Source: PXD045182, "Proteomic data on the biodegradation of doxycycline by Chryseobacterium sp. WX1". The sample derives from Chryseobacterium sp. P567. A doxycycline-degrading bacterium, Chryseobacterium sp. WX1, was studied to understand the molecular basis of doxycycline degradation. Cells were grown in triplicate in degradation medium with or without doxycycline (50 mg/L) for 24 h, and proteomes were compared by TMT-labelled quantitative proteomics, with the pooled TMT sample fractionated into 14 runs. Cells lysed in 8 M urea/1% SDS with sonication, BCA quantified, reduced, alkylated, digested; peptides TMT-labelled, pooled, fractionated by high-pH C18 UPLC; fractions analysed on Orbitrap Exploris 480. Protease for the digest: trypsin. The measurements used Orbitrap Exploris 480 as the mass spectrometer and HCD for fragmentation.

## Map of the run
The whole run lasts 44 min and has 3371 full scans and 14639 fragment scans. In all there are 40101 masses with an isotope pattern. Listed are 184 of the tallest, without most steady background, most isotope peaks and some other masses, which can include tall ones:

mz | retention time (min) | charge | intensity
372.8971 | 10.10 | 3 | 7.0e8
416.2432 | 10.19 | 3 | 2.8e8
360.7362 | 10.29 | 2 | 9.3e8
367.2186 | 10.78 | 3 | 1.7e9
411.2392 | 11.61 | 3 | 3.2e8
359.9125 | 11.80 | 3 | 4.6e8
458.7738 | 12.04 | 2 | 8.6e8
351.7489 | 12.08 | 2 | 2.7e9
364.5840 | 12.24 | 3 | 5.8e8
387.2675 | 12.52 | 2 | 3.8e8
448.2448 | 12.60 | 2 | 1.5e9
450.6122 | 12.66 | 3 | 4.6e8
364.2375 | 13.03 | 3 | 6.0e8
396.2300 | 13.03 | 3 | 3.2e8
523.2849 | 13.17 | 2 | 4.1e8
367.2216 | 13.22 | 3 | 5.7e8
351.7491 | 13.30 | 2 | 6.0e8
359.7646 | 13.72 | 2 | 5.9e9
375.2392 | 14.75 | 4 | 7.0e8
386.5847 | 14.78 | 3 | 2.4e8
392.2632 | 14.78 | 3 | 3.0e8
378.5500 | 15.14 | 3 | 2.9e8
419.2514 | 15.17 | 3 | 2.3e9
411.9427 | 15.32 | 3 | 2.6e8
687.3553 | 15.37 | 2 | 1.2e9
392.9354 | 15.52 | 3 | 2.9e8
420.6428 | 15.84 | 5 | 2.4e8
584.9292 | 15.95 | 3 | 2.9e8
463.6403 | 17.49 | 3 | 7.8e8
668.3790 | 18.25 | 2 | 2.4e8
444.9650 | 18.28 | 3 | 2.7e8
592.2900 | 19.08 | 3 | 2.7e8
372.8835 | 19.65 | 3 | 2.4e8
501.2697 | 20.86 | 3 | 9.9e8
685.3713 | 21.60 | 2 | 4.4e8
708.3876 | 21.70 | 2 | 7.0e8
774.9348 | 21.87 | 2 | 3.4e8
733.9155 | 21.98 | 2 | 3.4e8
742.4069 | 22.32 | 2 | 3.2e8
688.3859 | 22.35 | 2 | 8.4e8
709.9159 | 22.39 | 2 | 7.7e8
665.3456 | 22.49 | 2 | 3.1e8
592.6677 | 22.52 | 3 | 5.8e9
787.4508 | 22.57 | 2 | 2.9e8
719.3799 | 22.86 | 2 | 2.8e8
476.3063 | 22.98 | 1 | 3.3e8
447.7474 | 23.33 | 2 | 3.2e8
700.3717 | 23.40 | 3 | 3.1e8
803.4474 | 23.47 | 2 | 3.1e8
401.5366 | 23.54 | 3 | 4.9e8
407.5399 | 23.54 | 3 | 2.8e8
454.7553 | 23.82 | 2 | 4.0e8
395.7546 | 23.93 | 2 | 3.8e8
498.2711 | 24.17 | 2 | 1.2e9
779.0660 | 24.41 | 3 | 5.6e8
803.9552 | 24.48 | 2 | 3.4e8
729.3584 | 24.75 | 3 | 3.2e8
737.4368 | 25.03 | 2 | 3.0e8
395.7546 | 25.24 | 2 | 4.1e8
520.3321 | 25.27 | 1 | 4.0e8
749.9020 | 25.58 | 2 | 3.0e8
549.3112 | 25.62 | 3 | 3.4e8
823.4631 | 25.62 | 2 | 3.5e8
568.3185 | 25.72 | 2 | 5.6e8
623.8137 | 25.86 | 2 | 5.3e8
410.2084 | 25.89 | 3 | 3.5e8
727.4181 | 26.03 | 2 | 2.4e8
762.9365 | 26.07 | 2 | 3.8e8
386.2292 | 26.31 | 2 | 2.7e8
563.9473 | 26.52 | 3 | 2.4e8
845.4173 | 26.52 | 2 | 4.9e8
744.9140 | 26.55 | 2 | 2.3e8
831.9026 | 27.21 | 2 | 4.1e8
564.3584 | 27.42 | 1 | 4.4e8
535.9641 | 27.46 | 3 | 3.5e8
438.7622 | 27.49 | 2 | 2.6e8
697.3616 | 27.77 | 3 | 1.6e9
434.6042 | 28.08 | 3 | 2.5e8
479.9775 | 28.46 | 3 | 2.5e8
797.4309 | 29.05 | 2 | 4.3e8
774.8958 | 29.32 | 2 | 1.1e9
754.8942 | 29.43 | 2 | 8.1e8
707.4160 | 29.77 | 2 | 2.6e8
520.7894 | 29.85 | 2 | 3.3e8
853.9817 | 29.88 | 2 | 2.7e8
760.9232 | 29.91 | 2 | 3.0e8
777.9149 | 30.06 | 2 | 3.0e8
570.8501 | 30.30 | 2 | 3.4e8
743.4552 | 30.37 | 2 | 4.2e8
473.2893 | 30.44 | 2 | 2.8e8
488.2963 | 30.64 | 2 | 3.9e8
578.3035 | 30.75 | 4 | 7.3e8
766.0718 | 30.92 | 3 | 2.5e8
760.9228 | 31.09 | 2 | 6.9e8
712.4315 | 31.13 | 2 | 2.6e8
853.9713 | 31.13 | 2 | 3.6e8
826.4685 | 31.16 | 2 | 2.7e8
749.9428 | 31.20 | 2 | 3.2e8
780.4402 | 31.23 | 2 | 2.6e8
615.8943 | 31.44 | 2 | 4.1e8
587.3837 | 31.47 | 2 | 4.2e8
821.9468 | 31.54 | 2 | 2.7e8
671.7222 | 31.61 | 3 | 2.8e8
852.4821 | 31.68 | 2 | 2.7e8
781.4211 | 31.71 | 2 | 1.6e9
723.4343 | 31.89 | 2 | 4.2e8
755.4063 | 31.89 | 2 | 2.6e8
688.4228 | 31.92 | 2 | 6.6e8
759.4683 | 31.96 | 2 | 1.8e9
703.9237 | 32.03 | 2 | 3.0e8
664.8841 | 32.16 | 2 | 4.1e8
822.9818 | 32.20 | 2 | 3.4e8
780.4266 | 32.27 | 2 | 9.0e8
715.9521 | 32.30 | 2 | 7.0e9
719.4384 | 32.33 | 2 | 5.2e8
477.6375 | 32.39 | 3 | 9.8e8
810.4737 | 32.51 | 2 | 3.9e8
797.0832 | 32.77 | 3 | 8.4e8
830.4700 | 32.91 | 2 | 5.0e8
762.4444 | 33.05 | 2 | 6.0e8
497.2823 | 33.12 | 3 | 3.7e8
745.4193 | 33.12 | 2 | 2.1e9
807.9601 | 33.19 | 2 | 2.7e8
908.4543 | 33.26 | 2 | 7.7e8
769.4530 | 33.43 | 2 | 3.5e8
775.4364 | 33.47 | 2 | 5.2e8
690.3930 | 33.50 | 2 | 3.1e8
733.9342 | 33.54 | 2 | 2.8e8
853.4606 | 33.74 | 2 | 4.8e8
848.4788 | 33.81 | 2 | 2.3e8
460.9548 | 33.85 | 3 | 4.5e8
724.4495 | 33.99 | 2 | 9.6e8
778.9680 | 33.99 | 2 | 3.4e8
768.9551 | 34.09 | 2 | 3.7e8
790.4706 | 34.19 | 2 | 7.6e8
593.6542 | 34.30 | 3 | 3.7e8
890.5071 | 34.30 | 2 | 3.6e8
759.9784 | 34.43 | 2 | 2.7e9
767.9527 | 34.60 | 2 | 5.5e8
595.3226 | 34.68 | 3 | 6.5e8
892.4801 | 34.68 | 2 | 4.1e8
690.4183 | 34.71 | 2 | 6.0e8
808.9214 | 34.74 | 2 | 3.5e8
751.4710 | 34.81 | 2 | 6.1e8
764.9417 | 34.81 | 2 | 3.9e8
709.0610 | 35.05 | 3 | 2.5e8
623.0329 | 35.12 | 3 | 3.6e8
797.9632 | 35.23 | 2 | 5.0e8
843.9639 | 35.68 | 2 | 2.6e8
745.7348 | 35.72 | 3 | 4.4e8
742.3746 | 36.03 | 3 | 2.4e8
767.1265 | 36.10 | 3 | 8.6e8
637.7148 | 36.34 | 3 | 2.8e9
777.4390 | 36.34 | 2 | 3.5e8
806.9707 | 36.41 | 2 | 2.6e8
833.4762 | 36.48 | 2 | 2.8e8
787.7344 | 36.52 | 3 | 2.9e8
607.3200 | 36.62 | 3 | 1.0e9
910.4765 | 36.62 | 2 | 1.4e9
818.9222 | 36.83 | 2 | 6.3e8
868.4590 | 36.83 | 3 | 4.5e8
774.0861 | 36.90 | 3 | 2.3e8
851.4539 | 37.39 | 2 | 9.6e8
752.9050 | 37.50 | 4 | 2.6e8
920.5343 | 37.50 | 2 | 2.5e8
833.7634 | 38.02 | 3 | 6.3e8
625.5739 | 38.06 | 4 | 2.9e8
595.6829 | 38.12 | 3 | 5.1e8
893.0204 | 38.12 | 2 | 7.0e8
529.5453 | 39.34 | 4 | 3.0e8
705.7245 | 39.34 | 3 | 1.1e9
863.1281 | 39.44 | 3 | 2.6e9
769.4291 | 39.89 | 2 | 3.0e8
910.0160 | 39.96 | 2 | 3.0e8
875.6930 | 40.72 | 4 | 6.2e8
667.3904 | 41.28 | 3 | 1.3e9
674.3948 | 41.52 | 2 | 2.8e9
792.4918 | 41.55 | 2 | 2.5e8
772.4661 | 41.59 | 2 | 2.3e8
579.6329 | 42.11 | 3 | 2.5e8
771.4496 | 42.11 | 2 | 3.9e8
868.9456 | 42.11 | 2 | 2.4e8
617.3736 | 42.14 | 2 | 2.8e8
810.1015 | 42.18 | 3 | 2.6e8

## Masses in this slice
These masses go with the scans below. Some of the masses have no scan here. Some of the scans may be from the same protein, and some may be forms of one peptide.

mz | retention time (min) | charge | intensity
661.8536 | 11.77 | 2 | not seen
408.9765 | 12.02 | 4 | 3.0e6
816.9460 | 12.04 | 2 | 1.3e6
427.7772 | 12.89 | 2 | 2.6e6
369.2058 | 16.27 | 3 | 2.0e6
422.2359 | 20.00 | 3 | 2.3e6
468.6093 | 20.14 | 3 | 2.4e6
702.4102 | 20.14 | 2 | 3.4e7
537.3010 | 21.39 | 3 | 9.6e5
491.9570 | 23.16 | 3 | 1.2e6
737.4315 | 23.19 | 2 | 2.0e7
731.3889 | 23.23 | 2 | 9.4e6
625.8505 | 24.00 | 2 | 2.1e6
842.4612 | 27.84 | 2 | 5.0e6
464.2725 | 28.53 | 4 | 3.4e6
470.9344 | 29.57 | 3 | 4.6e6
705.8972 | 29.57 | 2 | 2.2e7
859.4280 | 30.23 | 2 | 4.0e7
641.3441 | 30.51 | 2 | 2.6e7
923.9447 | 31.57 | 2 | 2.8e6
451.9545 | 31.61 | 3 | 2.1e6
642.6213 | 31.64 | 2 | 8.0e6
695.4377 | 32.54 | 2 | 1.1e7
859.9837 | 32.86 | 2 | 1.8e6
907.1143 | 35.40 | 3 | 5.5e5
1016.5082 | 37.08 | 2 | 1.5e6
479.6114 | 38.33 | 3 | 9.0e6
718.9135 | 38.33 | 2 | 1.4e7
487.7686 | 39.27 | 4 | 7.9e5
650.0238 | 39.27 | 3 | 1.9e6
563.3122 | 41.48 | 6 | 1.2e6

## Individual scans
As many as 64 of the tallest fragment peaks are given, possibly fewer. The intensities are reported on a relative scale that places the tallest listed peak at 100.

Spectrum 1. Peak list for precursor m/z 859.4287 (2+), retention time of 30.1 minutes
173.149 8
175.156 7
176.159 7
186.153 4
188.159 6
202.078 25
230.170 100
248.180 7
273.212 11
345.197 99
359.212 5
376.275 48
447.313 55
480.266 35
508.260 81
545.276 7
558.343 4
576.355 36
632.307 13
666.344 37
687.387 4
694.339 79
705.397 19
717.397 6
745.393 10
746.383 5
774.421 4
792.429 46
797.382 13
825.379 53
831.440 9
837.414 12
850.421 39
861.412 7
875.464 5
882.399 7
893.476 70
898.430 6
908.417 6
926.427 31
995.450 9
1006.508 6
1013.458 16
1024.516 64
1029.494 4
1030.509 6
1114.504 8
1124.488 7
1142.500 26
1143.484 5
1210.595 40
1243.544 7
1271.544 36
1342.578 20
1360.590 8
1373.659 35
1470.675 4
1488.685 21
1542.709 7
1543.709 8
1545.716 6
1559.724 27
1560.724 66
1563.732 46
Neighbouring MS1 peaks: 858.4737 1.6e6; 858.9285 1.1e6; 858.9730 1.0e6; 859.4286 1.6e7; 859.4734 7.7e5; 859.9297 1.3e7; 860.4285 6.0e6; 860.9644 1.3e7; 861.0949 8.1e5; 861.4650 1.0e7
Possible identities:
- (+229.16)-DYWMTSEEAK(+229.16) (very strong)
From: ATP-dependent Clp protease proteolytic subunit (clpP, A0A0N0ZYY9, Chryseobacterium indologenes)
Labelled peaks: 230.170 whole tag, 345.197 b1, 508.260 b2, 694.339 b3, 893.476 y6, 1024.516 y7, 447.313 y2, 825.379 b4, 376.275 y1, 792.429 y5, 1210.595 y8, 850.421 precursor-H2O 2+, 666.344 a3, 1271.544 b8, 576.355 y3, 1373.659 y9, 480.266 a2, 926.427 b5, 1142.500 b7, 1342.578 b9, 705.397 y4, 1013.458 b6, 797.382 a4, 995.450 b6-H2O, 1114.504 a7, 1243.544 a8, 1124.488 b7-H2O, 898.430 a5, 1006.508 y7-H2O, 908.417 b5-H2O, 875.464 y6-H2O, 687.387 y4-H2O, 558.343 y3-H2O, 774.421 y5-H2O

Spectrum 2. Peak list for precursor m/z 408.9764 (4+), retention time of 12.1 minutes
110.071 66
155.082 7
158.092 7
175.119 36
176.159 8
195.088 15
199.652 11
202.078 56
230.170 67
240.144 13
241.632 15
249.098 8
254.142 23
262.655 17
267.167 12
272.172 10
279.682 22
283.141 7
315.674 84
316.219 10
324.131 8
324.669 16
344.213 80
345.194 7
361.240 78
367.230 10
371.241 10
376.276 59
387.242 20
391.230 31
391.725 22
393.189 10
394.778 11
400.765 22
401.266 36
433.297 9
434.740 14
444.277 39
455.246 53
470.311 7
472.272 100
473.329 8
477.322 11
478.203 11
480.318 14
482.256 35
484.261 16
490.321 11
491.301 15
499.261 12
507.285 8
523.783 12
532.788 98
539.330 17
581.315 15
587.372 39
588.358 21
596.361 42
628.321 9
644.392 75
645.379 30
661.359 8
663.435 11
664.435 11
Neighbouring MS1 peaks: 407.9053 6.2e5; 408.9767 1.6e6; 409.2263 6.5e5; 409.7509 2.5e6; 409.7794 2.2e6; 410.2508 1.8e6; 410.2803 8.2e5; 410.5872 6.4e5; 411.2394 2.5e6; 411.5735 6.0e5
Possible identities:
- (+229.16)-NQPPGQHGPN(+0.98)K(+229.16) (moderate)
- (+229.16)-NQPPGQ(+0.98)HGPNK(+229.16) (very weak)
From: Small ribosomal subunit protein uS4 (rpsD, A0A411DNE1, Chryseobacterium indologenes)
Labelled peaks (first sequence): 472.272 b2, 532.788 y8 2+, 344.213 b1, 230.170 whole tag, 110.071 immonium H, 376.276 y1, 455.246 b2-NH3, 444.277 a2, 645.379 y4, 391.725 y5 2+, 588.358 y3, 484.261 y7 2+, 581.315 y9 2+, 491.301 y2, 316.219 a1, 283.141 internal PGQ

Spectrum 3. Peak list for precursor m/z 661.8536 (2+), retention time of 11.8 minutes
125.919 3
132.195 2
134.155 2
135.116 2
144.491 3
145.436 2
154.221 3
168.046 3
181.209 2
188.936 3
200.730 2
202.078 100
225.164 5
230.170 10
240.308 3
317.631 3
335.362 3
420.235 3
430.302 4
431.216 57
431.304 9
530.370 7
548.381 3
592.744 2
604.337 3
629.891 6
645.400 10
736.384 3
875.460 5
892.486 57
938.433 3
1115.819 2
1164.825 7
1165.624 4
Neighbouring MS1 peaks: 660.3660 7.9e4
Possible identities: unassigned

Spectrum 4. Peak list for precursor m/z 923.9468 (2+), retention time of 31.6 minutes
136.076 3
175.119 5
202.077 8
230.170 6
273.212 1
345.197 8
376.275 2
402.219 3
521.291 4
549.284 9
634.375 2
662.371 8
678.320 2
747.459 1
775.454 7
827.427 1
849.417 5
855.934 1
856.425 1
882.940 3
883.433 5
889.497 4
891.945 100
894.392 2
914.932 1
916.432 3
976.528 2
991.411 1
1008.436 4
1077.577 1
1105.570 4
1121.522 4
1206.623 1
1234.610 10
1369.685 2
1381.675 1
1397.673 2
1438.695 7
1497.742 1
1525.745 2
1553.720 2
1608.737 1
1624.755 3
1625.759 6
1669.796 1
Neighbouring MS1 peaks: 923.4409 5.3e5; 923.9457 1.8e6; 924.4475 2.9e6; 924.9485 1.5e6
Possible identities: not identified

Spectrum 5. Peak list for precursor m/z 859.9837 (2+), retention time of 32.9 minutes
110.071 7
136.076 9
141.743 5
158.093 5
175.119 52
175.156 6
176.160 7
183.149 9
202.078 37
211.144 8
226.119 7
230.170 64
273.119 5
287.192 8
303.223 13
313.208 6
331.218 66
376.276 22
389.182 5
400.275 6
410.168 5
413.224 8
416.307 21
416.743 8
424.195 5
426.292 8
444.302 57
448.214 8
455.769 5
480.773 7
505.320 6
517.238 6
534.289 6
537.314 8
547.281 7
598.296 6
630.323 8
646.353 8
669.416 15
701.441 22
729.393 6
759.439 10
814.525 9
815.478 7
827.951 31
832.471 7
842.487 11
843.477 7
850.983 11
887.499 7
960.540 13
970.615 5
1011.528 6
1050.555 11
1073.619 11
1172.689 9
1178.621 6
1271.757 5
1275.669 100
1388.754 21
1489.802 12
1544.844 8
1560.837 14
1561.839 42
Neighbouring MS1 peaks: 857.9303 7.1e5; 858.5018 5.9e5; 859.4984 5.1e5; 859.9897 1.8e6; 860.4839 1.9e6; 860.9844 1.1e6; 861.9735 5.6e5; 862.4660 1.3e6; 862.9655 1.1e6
Possible identities:
- (+229.16)-TLPQYQLVVASDR (very strong)
From: Glycosyltransferase family 1 protein (EU348_18955, A0A411DRZ1, Chryseobacterium indologenes)
Labelled peaks: 1275.669 y11, 331.218 b1, 230.170 whole tag, 444.302 b2, 175.119 y1, 416.307 a2, 1388.754 y12, 669.416 b4, 960.540 b6, 303.223 a1, 1073.619 b7, 850.983 precursor-H2O 2+, 1050.555 y9, 759.439 y7, 136.076 immonium Y, 1172.689 b8, 183.149 internal LP-CO, 646.353 y6, 211.144 internal LP, 426.292 b2-H2O, 448.214 y4, 1544.844 b12, 630.323 internal PQYQL, 547.281 y5, 887.499 y8, 226.119 internal PQ, 832.471 b5, 729.393 internal PQYQLV, 1178.621 y10, 517.238 internal PQYQ, 273.119 y2-NH3, 158.093 y1-NH3, 1271.757 b9, 389.182 internal PQY

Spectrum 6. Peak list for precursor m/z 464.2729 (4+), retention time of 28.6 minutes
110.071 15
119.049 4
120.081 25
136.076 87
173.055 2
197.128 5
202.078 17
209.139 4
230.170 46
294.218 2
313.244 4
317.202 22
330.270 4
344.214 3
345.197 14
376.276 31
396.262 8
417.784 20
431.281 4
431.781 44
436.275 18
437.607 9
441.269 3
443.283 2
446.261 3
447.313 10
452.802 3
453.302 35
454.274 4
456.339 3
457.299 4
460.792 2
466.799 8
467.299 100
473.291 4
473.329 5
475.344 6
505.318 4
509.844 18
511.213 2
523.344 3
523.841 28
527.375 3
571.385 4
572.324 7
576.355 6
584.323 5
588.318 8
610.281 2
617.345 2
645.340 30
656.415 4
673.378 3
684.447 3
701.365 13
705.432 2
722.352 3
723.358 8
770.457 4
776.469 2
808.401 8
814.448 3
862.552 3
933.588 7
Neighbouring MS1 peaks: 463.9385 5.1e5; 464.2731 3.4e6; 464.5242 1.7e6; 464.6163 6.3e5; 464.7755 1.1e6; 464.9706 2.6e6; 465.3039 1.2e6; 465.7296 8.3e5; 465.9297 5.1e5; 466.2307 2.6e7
Possible identities:
- (+229.16)-K(+229.16)FGAAIYGDD(-18.01)K(+229.16) (moderate)
- (+229.16)-K(+229.16)FGAAIYGD(-18.01)DK(+229.16) (very weak)
From: Small ribosomal subunit protein uS4 (rpsD, A0A411DNE1, Chryseobacterium indologenes)
Labelled peaks (first sequence): 467.299 b5 2+, 136.076 immonium Y, 230.170 whole tag, 431.781 b4 2+, 376.276 y1, 645.340 y4, 523.841 b6 2+, 120.081 immonium F, 396.262 b3 2+, 588.318 y3, 808.401 y5, 933.588 b5, 473.291 y2, 862.552 b4, 173.055 internal GD, 294.218 b1 2+

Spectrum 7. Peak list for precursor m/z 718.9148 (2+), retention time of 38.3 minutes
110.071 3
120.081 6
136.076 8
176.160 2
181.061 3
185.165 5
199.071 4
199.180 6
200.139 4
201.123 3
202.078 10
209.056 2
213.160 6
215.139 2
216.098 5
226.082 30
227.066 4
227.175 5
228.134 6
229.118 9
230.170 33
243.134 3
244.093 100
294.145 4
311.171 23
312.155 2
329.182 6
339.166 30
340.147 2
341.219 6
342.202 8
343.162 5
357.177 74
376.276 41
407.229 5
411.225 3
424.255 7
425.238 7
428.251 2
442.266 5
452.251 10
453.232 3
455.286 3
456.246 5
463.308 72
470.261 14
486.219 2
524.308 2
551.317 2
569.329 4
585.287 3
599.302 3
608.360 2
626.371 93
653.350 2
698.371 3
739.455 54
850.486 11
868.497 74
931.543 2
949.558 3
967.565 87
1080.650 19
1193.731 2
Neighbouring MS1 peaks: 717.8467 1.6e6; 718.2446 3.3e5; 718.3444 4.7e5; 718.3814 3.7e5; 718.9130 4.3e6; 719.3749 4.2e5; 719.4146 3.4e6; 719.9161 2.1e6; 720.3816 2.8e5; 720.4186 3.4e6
Possible identities:
- ENLIVELYSK(+229.16) (very strong)
From: Small ribosomal subunit protein uS4 (rpsD, A0A411DNE1, Chryseobacterium indologenes)
Labelled peaks: 244.093 b2, 626.371 y3, 967.565 y6, 868.497 y5, 357.177 b3, 463.308 y2, 739.455 y4, 376.276 y1, 230.170 whole tag, 339.166 b3-H2O, 226.082 b2-H2O, 1080.650 y7, 470.261 b4, 850.486 y5-H2O, 452.251 b4-H2O, 229.118 internal VE, 342.202 internal IVE, 136.076 immonium Y, 213.160 internal IV, 199.180 internal LI-CO, 341.219 internal NLI, 228.134 internal NL, 329.182 a3, 442.266 a4, 227.175 internal LI, 216.098 a2, 185.165 internal IV-CO, 200.139 internal NL-CO, 227.066 b2-NH3, 569.329 b5, 698.371 b6, 949.558 y6-H2O, 201.123 internal VE-CO, 455.286 internal LIVE, 453.232 b4-NH3, 243.134 internal EL, 551.317 b5-H2O, 215.139 internal EL-CO, 340.147 b3-NH3, 608.360 y3-H2O, 1193.731 y8

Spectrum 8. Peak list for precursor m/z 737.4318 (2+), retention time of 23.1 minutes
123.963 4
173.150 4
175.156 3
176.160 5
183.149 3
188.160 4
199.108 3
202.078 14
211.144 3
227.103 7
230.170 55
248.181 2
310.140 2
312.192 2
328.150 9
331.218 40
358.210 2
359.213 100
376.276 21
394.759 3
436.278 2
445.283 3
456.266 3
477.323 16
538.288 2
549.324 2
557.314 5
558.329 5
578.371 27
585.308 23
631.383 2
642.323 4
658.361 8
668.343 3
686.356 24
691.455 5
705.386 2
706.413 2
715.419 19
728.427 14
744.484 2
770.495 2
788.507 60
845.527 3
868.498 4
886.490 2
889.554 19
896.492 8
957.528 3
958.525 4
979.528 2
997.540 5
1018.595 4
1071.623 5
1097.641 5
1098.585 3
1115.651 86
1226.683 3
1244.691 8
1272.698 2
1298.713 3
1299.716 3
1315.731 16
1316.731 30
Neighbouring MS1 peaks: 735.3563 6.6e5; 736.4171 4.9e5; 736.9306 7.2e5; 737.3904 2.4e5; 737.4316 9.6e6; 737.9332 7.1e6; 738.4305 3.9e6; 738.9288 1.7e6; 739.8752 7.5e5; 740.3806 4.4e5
Possible identities:
- (+229.16)-EPETPITTK(+229.16) (very strong)
From: Bacillithiol biosynthesis deacetylase BshB1 (bshB1, A0A411DHX9, Chryseobacterium indologenes)
Labelled peaks: 359.213 b1, 1115.651 y8, 788.507 y5, 230.170 whole tag, 331.218 a1, 578.371 y3, 686.356 b4, 585.308 b3, 376.276 y1, 889.554 y6, 477.323 y2, 728.427 precursor-H2O 2+, 328.150 internal PET, 658.361 a4, 896.492 b6, 227.103 internal PE, 1097.641 y8-H2O, 558.329 y8 2+, 997.540 b7, 557.314 a3, 691.455 y4, 868.498 a6, 1018.595 y7, 668.343 b4-H2O, 456.266 b2, 199.108 internal TP, 1098.585 b8, 211.144 internal PI, 445.283 y6 2+, 183.149 internal PI-CO, 394.759 y5 2+, 549.324 y8-H2O 2+, 538.288 internal PETPI, 312.192 internal TPI, 436.278 y6-H2O 2+, 770.495 y5-H2O, 979.528 b7-H2O, 310.140 internal PET-H2O

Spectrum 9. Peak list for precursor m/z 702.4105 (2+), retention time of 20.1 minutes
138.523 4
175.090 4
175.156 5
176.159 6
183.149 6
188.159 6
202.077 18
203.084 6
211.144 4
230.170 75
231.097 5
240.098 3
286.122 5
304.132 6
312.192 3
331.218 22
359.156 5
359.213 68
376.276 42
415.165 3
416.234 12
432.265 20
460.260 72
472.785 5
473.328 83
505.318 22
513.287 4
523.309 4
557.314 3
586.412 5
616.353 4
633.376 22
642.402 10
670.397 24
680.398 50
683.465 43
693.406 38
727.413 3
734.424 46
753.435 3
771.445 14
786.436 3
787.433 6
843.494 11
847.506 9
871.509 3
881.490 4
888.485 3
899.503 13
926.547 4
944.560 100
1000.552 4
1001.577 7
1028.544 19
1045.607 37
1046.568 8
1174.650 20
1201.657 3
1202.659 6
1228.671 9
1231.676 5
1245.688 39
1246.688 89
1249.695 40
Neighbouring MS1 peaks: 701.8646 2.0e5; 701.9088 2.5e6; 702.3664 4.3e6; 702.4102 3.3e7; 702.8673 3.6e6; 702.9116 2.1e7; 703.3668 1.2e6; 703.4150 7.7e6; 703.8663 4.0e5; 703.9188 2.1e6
Possible identities:
- (+229.16)-ETPITQEK(+229.16) (very strong)
From: Insulinase family protein (EU348_15445, A0A411DQ58, Chryseobacterium indologenes)
Labelled peaks: 944.560 y6, 230.170 whole tag, 460.260 b2, 359.213 b1, 734.424 y4, 376.276 y1, 693.406 precursor-H2O 2+, 1045.607 y7, 670.397 b4, 505.318 y2, 633.376 y3, 331.218 a1, 432.265 a2, 1028.544 b7, 771.445 b5, 899.503 b6, 642.402 a4, 847.506 y5, 183.149 internal PI-CO, 472.785 y6 2+, 359.156 internal TQE, 211.144 internal PI, 1000.552 a7, 881.490 b6-H2O, 523.309 y7 2+, 926.547 y6-H2O, 616.353 y3-NH3, 871.509 a6, 312.192 internal TPI, 753.435 b5-H2O, 557.314 b3

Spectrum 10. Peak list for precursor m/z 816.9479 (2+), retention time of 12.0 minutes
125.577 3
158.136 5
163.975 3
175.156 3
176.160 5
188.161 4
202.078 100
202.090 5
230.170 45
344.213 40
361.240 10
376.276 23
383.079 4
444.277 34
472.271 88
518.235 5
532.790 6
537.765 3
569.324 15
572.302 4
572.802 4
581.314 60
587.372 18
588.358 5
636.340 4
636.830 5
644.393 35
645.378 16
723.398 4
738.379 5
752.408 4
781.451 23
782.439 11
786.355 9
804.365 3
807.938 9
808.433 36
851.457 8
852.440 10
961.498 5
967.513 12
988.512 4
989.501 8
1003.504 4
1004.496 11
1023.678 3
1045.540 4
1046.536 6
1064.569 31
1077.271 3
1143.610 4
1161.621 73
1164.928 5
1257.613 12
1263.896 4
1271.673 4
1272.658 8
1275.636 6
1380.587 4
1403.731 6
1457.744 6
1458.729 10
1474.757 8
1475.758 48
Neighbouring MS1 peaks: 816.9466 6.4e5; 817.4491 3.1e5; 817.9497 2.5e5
Possible identities:
- (+229.16)-NQPPGQ(+0.98)HGPNK(+229.16) (moderate)
- (+229.16)-NQPPGQHGPN(+0.98)K(+229.16) (very weak)
From: Small ribosomal subunit protein uS4 (rpsD, A0A411DNE1, Chryseobacterium indologenes)
Labelled peaks (first sequence): 472.271 b2, 1161.621 y9, 581.314 y9 2+, 230.170 whole tag, 344.213 b1, 808.433 precursor-NH3 2+, 644.393 y4, 444.277 a2, 1064.569 y8, 781.451 y5, 376.276 y1, 587.372 y3, 569.324 b3, 967.513 y7, 1257.613 b10, 852.440 b6, 807.938 precursor-H2O 2+, 1272.658 y10-NH3, 989.501 b7, 532.790 y8 2+, 636.830 y10-NH3 2+, 518.235 internal PPGQ(+0.98)H, 723.398 b5, 572.802 y9-NH3 2+

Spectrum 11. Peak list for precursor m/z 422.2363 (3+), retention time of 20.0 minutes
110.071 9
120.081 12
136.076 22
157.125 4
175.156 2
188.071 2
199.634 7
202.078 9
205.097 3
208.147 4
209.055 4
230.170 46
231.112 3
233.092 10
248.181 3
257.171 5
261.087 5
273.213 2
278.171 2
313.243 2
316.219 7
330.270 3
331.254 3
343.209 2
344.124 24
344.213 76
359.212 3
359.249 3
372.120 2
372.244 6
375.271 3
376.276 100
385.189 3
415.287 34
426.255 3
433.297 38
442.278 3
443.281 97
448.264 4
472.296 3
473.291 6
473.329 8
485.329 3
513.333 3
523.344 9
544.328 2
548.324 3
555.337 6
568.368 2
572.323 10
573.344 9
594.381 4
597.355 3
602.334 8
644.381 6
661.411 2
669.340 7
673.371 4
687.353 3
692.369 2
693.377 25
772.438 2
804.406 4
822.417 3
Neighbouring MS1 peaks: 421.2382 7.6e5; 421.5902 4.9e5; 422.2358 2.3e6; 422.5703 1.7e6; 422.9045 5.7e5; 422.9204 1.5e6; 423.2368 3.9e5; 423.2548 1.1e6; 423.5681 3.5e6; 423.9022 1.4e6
Possible identities:
- (+229.16)-NVED(-18.01)YGK(+229.16) (strong)
From: DUF6438 domain-containing protein (EU348_16910, A0A411DQY4, Chryseobacterium indologenes)
Labelled peaks: 376.276 y1, 443.281 b2, 344.213 b1, 230.170 whole tag, 433.297 y2, 415.287 a2, 693.377 y4, 136.076 immonium Y, 572.323 b3, 233.092 internal D(-18.01)Y-CO, 316.219 a1, 669.340 b4, 261.087 internal D(-18.01)Y, 804.406 y5-H2O, 426.255 b2-NH3, 822.417 y5, 359.249 y1-NH3, 544.328 a3

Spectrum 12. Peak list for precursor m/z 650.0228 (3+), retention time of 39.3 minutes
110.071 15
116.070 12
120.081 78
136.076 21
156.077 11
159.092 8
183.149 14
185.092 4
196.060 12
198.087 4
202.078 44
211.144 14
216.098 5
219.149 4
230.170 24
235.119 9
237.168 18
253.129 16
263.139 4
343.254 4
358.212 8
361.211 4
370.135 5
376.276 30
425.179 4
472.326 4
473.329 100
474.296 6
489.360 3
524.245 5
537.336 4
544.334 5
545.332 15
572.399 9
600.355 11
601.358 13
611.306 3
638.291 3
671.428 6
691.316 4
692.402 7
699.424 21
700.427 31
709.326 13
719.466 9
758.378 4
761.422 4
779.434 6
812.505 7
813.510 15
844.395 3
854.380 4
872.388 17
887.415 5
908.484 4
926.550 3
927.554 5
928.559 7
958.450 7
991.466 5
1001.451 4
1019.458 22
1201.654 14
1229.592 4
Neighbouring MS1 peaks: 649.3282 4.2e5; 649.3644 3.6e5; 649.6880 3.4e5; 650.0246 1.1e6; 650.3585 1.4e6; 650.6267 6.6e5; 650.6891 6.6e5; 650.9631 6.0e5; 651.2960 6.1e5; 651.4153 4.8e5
Possible identities:
- ETGHVNAYFPLFVPK(+229.16) (very strong)
From: Proline--tRNA ligase (proS, A0A1Z3VYB5, Chryseobacterium indologenes)
Labelled peaks: 473.329 y2, 120.081 immonium F, 376.276 y1, 230.170 whole tag, 1019.458 b9, 136.076 immonium Y, 237.168 y2 2+, 872.388 b8, 110.071 immonium H, 211.144 internal PL, 183.149 internal PL-CO, 709.326 b7, 572.399 y3, 719.466 y4, 358.212 internal FPL, 524.245 b5, 991.466 a9, 425.179 b4, 854.380 b8-H2O, 691.316 b7-H2O, 1229.592 b11, 1001.451 b9-H2O, 638.291 b6, 844.395 a8

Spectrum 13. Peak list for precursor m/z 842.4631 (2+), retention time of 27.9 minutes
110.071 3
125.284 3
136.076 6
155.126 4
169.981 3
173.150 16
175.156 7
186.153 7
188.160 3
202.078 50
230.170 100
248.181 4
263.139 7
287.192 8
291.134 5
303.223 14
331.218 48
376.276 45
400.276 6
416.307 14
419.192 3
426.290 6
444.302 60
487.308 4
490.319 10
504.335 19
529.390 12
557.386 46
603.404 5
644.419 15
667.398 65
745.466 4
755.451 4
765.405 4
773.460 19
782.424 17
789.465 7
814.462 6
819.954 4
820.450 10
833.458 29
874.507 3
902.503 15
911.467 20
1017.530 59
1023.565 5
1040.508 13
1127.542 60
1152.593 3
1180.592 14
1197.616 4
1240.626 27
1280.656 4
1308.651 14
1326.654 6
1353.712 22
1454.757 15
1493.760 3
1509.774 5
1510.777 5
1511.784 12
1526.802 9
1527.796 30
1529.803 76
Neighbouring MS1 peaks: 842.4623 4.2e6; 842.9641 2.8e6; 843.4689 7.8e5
Possible identities:
- (+229.16)-TLISEEDYQK(+229.16) (very strong)
From: Insulinase family protein (EU348_15445, A0A411DQ58, Chryseobacterium indologenes)
Labelled peaks: 230.170 whole tag, 667.398 y3, 1127.542 y7, 444.302 b2, 1017.530 b7, 331.218 b1, 557.386 b3, 376.276 y1, 833.458 precursor-H2O 2+, 1240.626 y8, 1353.712 y9, 911.467 y5, 504.335 y2, 773.460 b5, 782.424 y4, 644.419 b4, 902.503 b6, 1308.651 b9, 303.223 a1, 416.307 a2, 1180.592 b8, 1040.508 y6, 529.390 a3, 136.076 immonium Y, 426.290 b2-H2O, 745.466 a5, 755.451 b5-H2O, 1280.656 a9, 765.405 y4-NH3, 487.308 y2-NH3, 1152.593 a8, 874.507 a6

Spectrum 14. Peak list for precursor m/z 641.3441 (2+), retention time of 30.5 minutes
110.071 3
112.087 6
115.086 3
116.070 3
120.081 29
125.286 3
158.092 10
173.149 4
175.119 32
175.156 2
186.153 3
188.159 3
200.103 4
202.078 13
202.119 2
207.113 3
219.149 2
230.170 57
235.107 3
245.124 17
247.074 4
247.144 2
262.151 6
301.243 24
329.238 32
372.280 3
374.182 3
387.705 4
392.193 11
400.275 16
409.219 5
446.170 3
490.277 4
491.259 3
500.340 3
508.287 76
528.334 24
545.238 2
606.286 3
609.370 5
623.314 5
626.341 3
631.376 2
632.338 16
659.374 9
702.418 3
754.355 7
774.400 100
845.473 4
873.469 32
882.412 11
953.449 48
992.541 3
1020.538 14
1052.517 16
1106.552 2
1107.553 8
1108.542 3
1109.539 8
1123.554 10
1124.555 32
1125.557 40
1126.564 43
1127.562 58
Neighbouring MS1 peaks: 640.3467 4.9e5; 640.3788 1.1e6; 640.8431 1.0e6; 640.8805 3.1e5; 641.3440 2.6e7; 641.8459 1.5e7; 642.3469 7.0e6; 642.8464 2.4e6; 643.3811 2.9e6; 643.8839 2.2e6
Possible identities:
- (+229.16)-VAQMDVFSR (very strong)
From: ATP-dependent Clp protease proteolytic subunit (clpP, A0A0N0ZYY9, Chryseobacterium indologenes)
Labelled peaks: 774.400 b5, 508.287 y4, 230.170 whole tag, 953.449 y8, 175.119 y1, 873.469 b6, 329.238 b1, 120.081 immonium F, 528.334 b3, 301.243 a1, 245.124 y2-NH3, 632.338 precursor-H2O 2+, 400.275 b2, 1020.538 b7, 882.412 y7, 392.193 y3-NH3, 158.092 y1-NH3, 659.374 b4, 754.355 y6, 262.151 y2, 112.087 immonium R-NH3, 623.314 y5, 409.219 y3, 845.473 a6, 247.074 internal MD, 490.277 y4-H2O, 200.103 internal AQ, 446.170 internal AQMD, 992.541 a7, 500.340 a3, 235.107 internal FS, 491.259 y4-NH3, 606.286 y5-NH3, 372.280 a2, 207.113 internal FS-CO, 631.376 a4, 247.144 internal VF, 219.149 internal VF-CO

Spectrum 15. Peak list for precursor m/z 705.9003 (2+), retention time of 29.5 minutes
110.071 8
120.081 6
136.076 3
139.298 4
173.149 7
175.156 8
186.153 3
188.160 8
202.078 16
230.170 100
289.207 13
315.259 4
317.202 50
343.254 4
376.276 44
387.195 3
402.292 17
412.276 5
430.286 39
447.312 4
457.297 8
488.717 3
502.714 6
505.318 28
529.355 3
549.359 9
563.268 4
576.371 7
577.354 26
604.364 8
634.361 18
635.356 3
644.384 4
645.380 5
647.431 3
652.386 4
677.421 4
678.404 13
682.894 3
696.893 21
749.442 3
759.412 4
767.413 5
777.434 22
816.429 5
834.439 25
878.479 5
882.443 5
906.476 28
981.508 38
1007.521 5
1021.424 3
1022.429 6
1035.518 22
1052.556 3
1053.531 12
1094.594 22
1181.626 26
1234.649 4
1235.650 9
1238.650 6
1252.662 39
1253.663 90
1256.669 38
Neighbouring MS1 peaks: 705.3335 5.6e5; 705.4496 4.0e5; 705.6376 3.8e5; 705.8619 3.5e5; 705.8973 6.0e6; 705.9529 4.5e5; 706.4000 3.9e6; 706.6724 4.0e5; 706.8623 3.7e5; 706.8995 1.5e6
Possible identities:
- (+229.16)-SLFEAEEK(+229.16) (strong)
From: Proline--tRNA ligase (proS, A0A1Z3VYB5, Chryseobacterium indologenes)
Labelled peaks: 230.170 whole tag, 317.202 b1, 376.276 y1, 430.286 b2, 981.508 y6, 505.318 y2, 906.476 b6, 577.354 b3, 834.439 y5, 1094.594 y7, 777.434 b5, 1035.518 b7, 696.893 precursor-H2O 2+, 634.361 y3, 402.292 a2, 289.207 a1, 549.359 a3, 120.081 immonium F, 878.479 a6, 1007.521 a7, 816.429 y5-H2O, 412.276 b2-H2O, 749.442 a5

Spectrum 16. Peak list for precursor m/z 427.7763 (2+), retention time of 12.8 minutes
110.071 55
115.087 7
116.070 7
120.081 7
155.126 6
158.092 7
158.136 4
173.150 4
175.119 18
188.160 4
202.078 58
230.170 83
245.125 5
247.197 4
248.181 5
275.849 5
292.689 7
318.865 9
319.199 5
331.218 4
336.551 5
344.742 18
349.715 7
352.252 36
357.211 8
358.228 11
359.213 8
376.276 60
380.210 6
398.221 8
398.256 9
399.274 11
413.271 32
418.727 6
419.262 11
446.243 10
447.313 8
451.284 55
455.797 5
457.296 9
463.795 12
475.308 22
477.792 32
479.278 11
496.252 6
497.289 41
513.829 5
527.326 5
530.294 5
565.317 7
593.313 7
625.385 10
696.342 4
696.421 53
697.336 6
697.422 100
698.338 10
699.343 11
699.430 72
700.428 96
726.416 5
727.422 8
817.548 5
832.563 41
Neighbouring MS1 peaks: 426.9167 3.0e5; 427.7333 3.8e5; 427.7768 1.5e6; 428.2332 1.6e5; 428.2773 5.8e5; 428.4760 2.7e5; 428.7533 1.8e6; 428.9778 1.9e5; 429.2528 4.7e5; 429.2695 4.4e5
Possible identities: unidentified

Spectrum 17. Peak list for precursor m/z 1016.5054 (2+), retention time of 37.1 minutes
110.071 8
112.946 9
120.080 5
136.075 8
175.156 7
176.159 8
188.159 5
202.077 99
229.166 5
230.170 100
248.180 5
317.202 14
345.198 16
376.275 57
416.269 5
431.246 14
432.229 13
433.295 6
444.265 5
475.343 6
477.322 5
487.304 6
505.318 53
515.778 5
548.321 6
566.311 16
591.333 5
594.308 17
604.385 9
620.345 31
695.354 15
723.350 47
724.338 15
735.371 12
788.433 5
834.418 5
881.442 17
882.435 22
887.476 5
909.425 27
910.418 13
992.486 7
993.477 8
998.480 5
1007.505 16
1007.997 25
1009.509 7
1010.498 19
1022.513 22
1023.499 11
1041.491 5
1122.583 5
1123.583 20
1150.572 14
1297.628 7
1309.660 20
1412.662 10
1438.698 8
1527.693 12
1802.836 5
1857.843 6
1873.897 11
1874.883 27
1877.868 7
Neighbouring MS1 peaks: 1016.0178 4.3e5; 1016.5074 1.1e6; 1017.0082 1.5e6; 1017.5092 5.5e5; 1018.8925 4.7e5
Possible identities:
- (+229.16)-SNYEWLQFN(+0.98)DEK(+229.16) (very strong)
From: Small ribosomal subunit protein uS4 (rpsD, A0A411DNE1, Chryseobacterium indologenes)
Labelled peaks: 230.170 whole tag, 376.275 y1, 505.318 y2, 723.350 b4, 620.345 y3, 909.425 b5, 1007.997 precursor-NH3 2+, 882.435 y5, 1022.513 b6, 1123.583 y7, 1309.660 y8, 1010.498 y6, 594.308 b3, 1007.505 precursor-H2O 2+, 566.311 a3, 695.354 a4, 431.246 b2, 1150.572 b7, 317.202 b1, 1527.693 b10, 735.371 y4, 1412.662 b9, 1438.698 y9, 136.075 immonium Y, 993.477 y6-NH3, 1297.628 b8, 992.486 y6-H2O, 487.304 y2-H2O, 1122.583 a7, 120.080 immonium F

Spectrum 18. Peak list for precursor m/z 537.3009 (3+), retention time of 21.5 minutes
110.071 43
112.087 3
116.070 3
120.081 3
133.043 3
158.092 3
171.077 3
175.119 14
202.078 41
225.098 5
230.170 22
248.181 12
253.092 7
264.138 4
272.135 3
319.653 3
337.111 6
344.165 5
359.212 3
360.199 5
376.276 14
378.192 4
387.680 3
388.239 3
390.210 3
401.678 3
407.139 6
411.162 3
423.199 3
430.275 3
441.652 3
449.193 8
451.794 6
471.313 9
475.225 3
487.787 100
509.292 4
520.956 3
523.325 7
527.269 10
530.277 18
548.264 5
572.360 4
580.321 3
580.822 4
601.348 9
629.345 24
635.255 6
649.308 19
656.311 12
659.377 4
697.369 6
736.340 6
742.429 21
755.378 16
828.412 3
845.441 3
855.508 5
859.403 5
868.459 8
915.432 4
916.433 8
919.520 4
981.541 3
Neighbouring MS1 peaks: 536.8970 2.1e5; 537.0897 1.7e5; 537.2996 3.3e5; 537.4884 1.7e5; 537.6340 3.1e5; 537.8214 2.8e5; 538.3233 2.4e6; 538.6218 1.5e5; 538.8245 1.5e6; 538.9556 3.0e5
Possible identities:
- (+229.16)-ENGVLIVEHQSR (very strong)
From: Methyltransferase domain-containing protein (EU348_14045, A0A411DPD8, Chryseobacterium indologenes)
Labelled peaks: 110.071 immonium H, 629.345 b4, 230.170 whole tag, 742.429 b5, 530.277 b3, 755.378 y6, 175.119 y1, 656.311 y5, 527.269 y4, 601.348 a4, 868.459 y7, 855.508 b6, 378.192 y6 2+, 264.138 y4 2+, 390.210 y3, 981.541 y8, 359.212 b1, 158.092 y1-NH3, 112.087 immonium R-NH3, 319.653 y5-H2O 2+

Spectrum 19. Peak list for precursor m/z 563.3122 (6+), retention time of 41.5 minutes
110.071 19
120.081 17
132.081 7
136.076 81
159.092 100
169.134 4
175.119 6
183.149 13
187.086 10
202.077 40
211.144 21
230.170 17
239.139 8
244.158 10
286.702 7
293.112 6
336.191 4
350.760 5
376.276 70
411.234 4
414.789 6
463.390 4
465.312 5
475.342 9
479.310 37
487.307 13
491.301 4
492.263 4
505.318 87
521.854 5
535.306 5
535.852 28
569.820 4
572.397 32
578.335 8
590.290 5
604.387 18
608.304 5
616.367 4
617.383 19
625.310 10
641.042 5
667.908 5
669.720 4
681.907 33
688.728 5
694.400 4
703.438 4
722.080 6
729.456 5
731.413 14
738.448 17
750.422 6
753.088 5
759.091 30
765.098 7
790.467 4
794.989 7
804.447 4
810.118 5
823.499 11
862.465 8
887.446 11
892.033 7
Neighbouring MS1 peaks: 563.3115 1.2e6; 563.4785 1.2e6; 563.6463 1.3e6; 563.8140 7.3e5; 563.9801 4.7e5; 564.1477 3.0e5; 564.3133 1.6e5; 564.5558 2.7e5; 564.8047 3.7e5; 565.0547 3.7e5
Possible identities:
- (+229.16)-LK(+229.16)QELYEIIGHHSGQTYEWVEK(+229.16) (very strong)
From: ATP-dependent Clp protease proteolytic subunit (clpP, A0A0N0ZYY9, Chryseobacterium indologenes)
Labelled peaks: 159.092 immonium W, 505.318 y2, 136.076 immonium Y, 376.276 y1, 479.310 b4 2+, 681.907 b7 2+, 535.852 b5 2+, 110.071 immonium H, 617.383 b6 2+, 604.387 y3, 230.170 whole tag, 738.448 b8 2+, 731.413 b15 3+, 487.307 y2-H2O, 823.499 b10 2+, 244.158 y2-H2O 2+, 862.465 b18 3+, 794.989 b9 2+, 765.098 b16 3+, 892.033 b11 2+, 293.112 internal YE, 414.789 b3 2+, 688.728 b14 3+, 350.760 b2 2+, 669.720 b13 3+, 790.467 y4

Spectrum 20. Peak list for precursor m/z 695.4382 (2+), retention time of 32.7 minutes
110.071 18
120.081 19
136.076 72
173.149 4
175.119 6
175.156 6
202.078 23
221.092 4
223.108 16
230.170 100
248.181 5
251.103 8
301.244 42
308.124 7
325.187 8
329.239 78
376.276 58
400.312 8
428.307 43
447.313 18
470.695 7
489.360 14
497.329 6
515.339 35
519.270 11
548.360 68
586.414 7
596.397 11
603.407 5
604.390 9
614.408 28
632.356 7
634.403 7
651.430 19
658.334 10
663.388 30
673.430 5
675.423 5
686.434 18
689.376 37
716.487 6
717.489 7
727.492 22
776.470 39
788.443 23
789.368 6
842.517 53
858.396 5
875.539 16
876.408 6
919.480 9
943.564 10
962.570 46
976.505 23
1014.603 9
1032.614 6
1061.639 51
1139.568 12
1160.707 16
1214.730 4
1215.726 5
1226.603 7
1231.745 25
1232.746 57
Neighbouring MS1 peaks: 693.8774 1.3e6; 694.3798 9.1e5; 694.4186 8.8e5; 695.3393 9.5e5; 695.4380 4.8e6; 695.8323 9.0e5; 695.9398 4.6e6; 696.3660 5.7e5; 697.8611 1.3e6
Possible identities:
- (+229.16)-VVSVLDTAK(+229.16) (very strong)
From: Kinase (EU348_05420, A0A411DJW4, Chryseobacterium indologenes)
Labelled peaks: 230.170 whole tag, 329.239 b1, 548.360 y3, 376.276 y1, 842.517 b6, 1061.639 y8, 962.570 y7, 428.307 b2, 301.244 a1, 776.470 y5, 515.339 b3, 663.388 y4, 614.408 b4, 727.492 b5, 447.313 y2, 686.434 precursor-H2O 2+, 875.539 y6, 596.397 b4-H2O, 943.564 b7, 1014.603 b8, 400.312 a2, 586.414 a4, 497.329 b3-H2O

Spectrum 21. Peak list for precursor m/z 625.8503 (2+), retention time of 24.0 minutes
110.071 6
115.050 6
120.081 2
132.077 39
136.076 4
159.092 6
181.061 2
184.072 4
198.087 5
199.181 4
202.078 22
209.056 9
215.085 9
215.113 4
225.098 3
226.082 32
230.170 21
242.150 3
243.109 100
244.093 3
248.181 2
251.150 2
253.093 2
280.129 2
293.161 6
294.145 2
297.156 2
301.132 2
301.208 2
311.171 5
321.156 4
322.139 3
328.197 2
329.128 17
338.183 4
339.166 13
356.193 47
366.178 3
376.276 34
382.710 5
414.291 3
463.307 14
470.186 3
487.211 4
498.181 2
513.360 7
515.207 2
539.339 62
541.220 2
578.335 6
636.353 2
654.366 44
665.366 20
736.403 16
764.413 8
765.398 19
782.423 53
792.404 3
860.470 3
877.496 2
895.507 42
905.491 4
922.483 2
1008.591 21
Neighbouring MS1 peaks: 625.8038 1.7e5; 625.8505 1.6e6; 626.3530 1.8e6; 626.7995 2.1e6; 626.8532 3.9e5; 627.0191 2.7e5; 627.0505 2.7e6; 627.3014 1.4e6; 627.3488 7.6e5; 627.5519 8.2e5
Possible identities:
- NQLLQDYK(+229.16) (very strong)
From: Uncharacterized protein (EG352_02740, A0AAD0YXP6, Chryseobacterium indologenes)
Labelled peaks: 243.109 b2, 539.339 y2, 782.423 y4, 356.193 b3, 654.366 y3, 895.507 y5, 376.276 y1, 226.082 b2-NH3, 230.170 whole tag, 1008.591 y6, 765.398 y4-NH3, 339.166 b3-NH3, 764.413 y4-H2O, 382.710 y4-H2O 2+, 136.076 immonium Y, 338.183 b3-H2O, 215.113 a2, 242.150 internal QL, 244.093 internal QD, 225.098 b2-H2O, 877.496 y5-H2O, 328.197 a3, 636.353 y3-H2O

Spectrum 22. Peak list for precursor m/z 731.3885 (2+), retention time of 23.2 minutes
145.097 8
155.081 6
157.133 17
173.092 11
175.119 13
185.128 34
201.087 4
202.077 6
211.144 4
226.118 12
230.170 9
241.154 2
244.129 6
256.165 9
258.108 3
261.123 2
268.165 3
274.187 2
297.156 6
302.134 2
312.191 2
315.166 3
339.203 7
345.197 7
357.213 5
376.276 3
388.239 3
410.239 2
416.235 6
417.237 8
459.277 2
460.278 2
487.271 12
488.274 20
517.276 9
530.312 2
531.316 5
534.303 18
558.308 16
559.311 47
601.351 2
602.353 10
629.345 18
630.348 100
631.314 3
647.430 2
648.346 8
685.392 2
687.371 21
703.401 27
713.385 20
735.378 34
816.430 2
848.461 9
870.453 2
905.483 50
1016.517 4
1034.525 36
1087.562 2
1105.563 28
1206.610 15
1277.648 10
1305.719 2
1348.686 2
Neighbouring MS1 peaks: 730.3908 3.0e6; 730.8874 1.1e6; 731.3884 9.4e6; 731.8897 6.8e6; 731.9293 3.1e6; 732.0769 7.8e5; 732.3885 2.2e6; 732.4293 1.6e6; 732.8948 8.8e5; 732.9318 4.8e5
Possible identities:
- LAATAEGISNPYVR (very strong)
From: Dihydrodipicolinate synthase family protein (EU348_07825, A0A411DL42, Chryseobacterium indologenes)
Labelled peaks: 905.483 y8, 1034.525 y9, 735.378 y6, 185.128 b2, 1105.563 y10, 534.303 y4, 157.133 a2, 1206.610 y11, 175.119 y1, 226.118 internal AAT-H2O, 173.092 internal AT, 1277.648 y12, 256.165 b3, 848.461 y7, 517.276 y4-NH3, 145.097 internal AT-CO, 648.346 y5, 339.203 b4-H2O, 155.081 internal AT-H2O, 297.156 internal ISN-H2O, 244.129 internal AAT, 357.213 b4, 1016.517 y9-H2O, 201.087 internal AE, 258.108 internal AEG, 631.314 y5-NH3, 315.166 internal ISN, 261.123 internal PY, 410.239 b5-H2O, 1348.686 y13, 302.134 internal TAE, 1087.562 y10-H2O, 274.187 y2

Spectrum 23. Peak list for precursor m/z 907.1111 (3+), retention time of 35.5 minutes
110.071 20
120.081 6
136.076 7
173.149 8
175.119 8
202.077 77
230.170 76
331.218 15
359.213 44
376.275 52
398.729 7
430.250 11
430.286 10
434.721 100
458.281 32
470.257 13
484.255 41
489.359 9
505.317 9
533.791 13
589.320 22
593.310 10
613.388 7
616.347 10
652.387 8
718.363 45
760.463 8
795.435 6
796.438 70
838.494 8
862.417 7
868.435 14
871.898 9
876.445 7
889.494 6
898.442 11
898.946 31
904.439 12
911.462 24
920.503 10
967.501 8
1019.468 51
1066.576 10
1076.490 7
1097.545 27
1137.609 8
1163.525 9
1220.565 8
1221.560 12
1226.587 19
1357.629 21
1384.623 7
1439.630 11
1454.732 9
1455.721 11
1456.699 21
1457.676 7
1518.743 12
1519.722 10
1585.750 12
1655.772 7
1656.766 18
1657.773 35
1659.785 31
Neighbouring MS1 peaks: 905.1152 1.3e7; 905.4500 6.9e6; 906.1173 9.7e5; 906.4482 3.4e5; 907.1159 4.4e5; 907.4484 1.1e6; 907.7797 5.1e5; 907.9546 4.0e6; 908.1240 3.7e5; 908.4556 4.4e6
Possible identities:
- (+229.16)-EGVTHDVVAPTDMSM(+15.99)NLM(+15.99)EIIR (very weak)
- (+229.16)-EGVTHDVVAPTDM(+15.99)SMNLM(+15.99)EIIR (very weak)
- (+229.16)-EGVTHDVVAPTDM(+15.99)SM(+15.99)NLMEIIR (very weak)
From: Ferredoxin (AOB46_15815, A0A0N0IV71, Chryseobacterium indologenes)
Labelled peaks (first sequence): 434.721 b6 2+, 230.170 whole tag, 359.213 b1, 484.255 b7 2+, 110.071 immonium H, 331.218 a1, 868.435 b6, 533.791 b8 2+, 1066.576 b8, 616.347 b4, 175.119 y1, 967.501 b7, 1137.609 b9, 1384.623 y11

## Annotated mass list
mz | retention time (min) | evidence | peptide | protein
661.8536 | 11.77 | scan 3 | unknown | -
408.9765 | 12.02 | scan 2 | (+229.16)-NQPPGQHGPN(+0.98)K(+229.16) (site uncertain) | rpsD
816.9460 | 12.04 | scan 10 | (+229.16)-NQPPGQ(+0.98)HGPNK(+229.16) (site uncertain) | rpsD
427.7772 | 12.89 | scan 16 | unknown | -
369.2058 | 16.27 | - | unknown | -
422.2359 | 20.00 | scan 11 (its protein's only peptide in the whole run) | (+229.16)-NVED(-18.01)YGK(+229.16) | DUF6438 domain-containing protein (A0A411DQY4) (rests on one peptide)
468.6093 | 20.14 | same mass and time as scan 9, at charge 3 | (+229.16)-ETPITQEK(+229.16) | Insulinase family protein (A0A411DQ58)
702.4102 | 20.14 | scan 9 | (+229.16)-ETPITQEK(+229.16) | Insulinase family protein (A0A411DQ58)
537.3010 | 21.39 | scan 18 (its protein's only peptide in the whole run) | (+229.16)-ENGVLIVEHQSR | Methyltransferase domain-containing protein (A0A411DPD8) (rests on one peptide)
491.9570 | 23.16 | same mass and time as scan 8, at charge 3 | (+229.16)-EPETPITTK(+229.16) | bshB1
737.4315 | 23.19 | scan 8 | (+229.16)-EPETPITTK(+229.16) | bshB1
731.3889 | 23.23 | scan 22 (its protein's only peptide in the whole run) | LAATAEGISNPYVR | Dihydrodipicolinate synthase family protein (A0A411DL42) (rests on one peptide)
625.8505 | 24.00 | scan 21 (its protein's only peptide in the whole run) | NQLLQDYK(+229.16) | Uncharacterized protein (A0AAD0YXP6) (rests on one peptide)
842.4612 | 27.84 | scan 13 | (+229.16)-TLISEEDYQK(+229.16) | Insulinase family protein (A0A411DQ58)
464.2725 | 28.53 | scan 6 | (+229.16)-K(+229.16)FGAAIYGDD(-18.01)K(+229.16) (site uncertain) | rpsD
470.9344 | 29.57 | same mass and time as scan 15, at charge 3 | (+229.16)-SLFEAEEK(+229.16) | proS
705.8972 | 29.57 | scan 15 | (+229.16)-SLFEAEEK(+229.16) | proS
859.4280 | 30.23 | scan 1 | (+229.16)-DYWMTSEEAK(+229.16) | clpP
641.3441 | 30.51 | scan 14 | (+229.16)-VAQMDVFSR | clpP
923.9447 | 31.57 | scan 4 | unknown | -
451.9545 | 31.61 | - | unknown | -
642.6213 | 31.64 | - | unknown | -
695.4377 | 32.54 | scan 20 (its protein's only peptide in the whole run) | (+229.16)-VVSVLDTAK(+229.16) | Kinase (A0A411DJW4) (rests on one peptide)
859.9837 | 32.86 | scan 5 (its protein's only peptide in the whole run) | (+229.16)-TLPQYQLVVASDR | Glycosyltransferase family 1 protein (A0A411DRZ1) (rests on one peptide)
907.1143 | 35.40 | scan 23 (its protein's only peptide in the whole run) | (+229.16)-EGVTHDVVAPTDMSM(+15.99)NLM(+15.99)EIIR (site uncertain) | Ferredoxin (A0A0N0IV71) (rests on one peptide)
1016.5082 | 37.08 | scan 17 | (+229.16)-SNYEWLQFN(+0.98)DEK(+229.16) | rpsD
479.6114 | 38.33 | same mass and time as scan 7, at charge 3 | ENLIVELYSK(+229.16) | rpsD
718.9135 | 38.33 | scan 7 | ENLIVELYSK(+229.16) | rpsD
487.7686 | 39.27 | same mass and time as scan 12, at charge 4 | ETGHVNAYFPLFVPK(+229.16) | proS
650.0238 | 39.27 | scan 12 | ETGHVNAYFPLFVPK(+229.16) | proS
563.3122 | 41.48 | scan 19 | (+229.16)-LK(+229.16)QELYEIIGHHSGQTYEWVEK(+229.16) | clpP

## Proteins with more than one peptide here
- Scans 1, 14 and 19: 3 peptides of ATP-dependent Clp protease proteolytic subunit (clpP, A0A0N0ZYY9, Chryseobacterium indologenes). These scans cover residues 46-54, 177-198 and 203-212 of its 228 residues.
- Scans 2, 6, 7, 10 and 17: 4 peptides of Small ribosomal subunit protein uS4 (rpsD, A0A411DNE1, Chryseobacterium indologenes). These scans cover residues 14-24, 31-41, 162-173 and 193-202 of its 202 residues.
- Scans 9 and 13: 2 peptides of Insulinase family protein (EU348_15445, A0A411DQ58, Chryseobacterium indologenes). These scans cover residues 245-252 and 354-363 of its 437 residues.
- Scans 12 and 15: 2 peptides of Proline--tRNA ligase (proS, A0A1Z3VYB5, Chryseobacterium indologenes). These scans cover residues 57-79 of its 491 residues.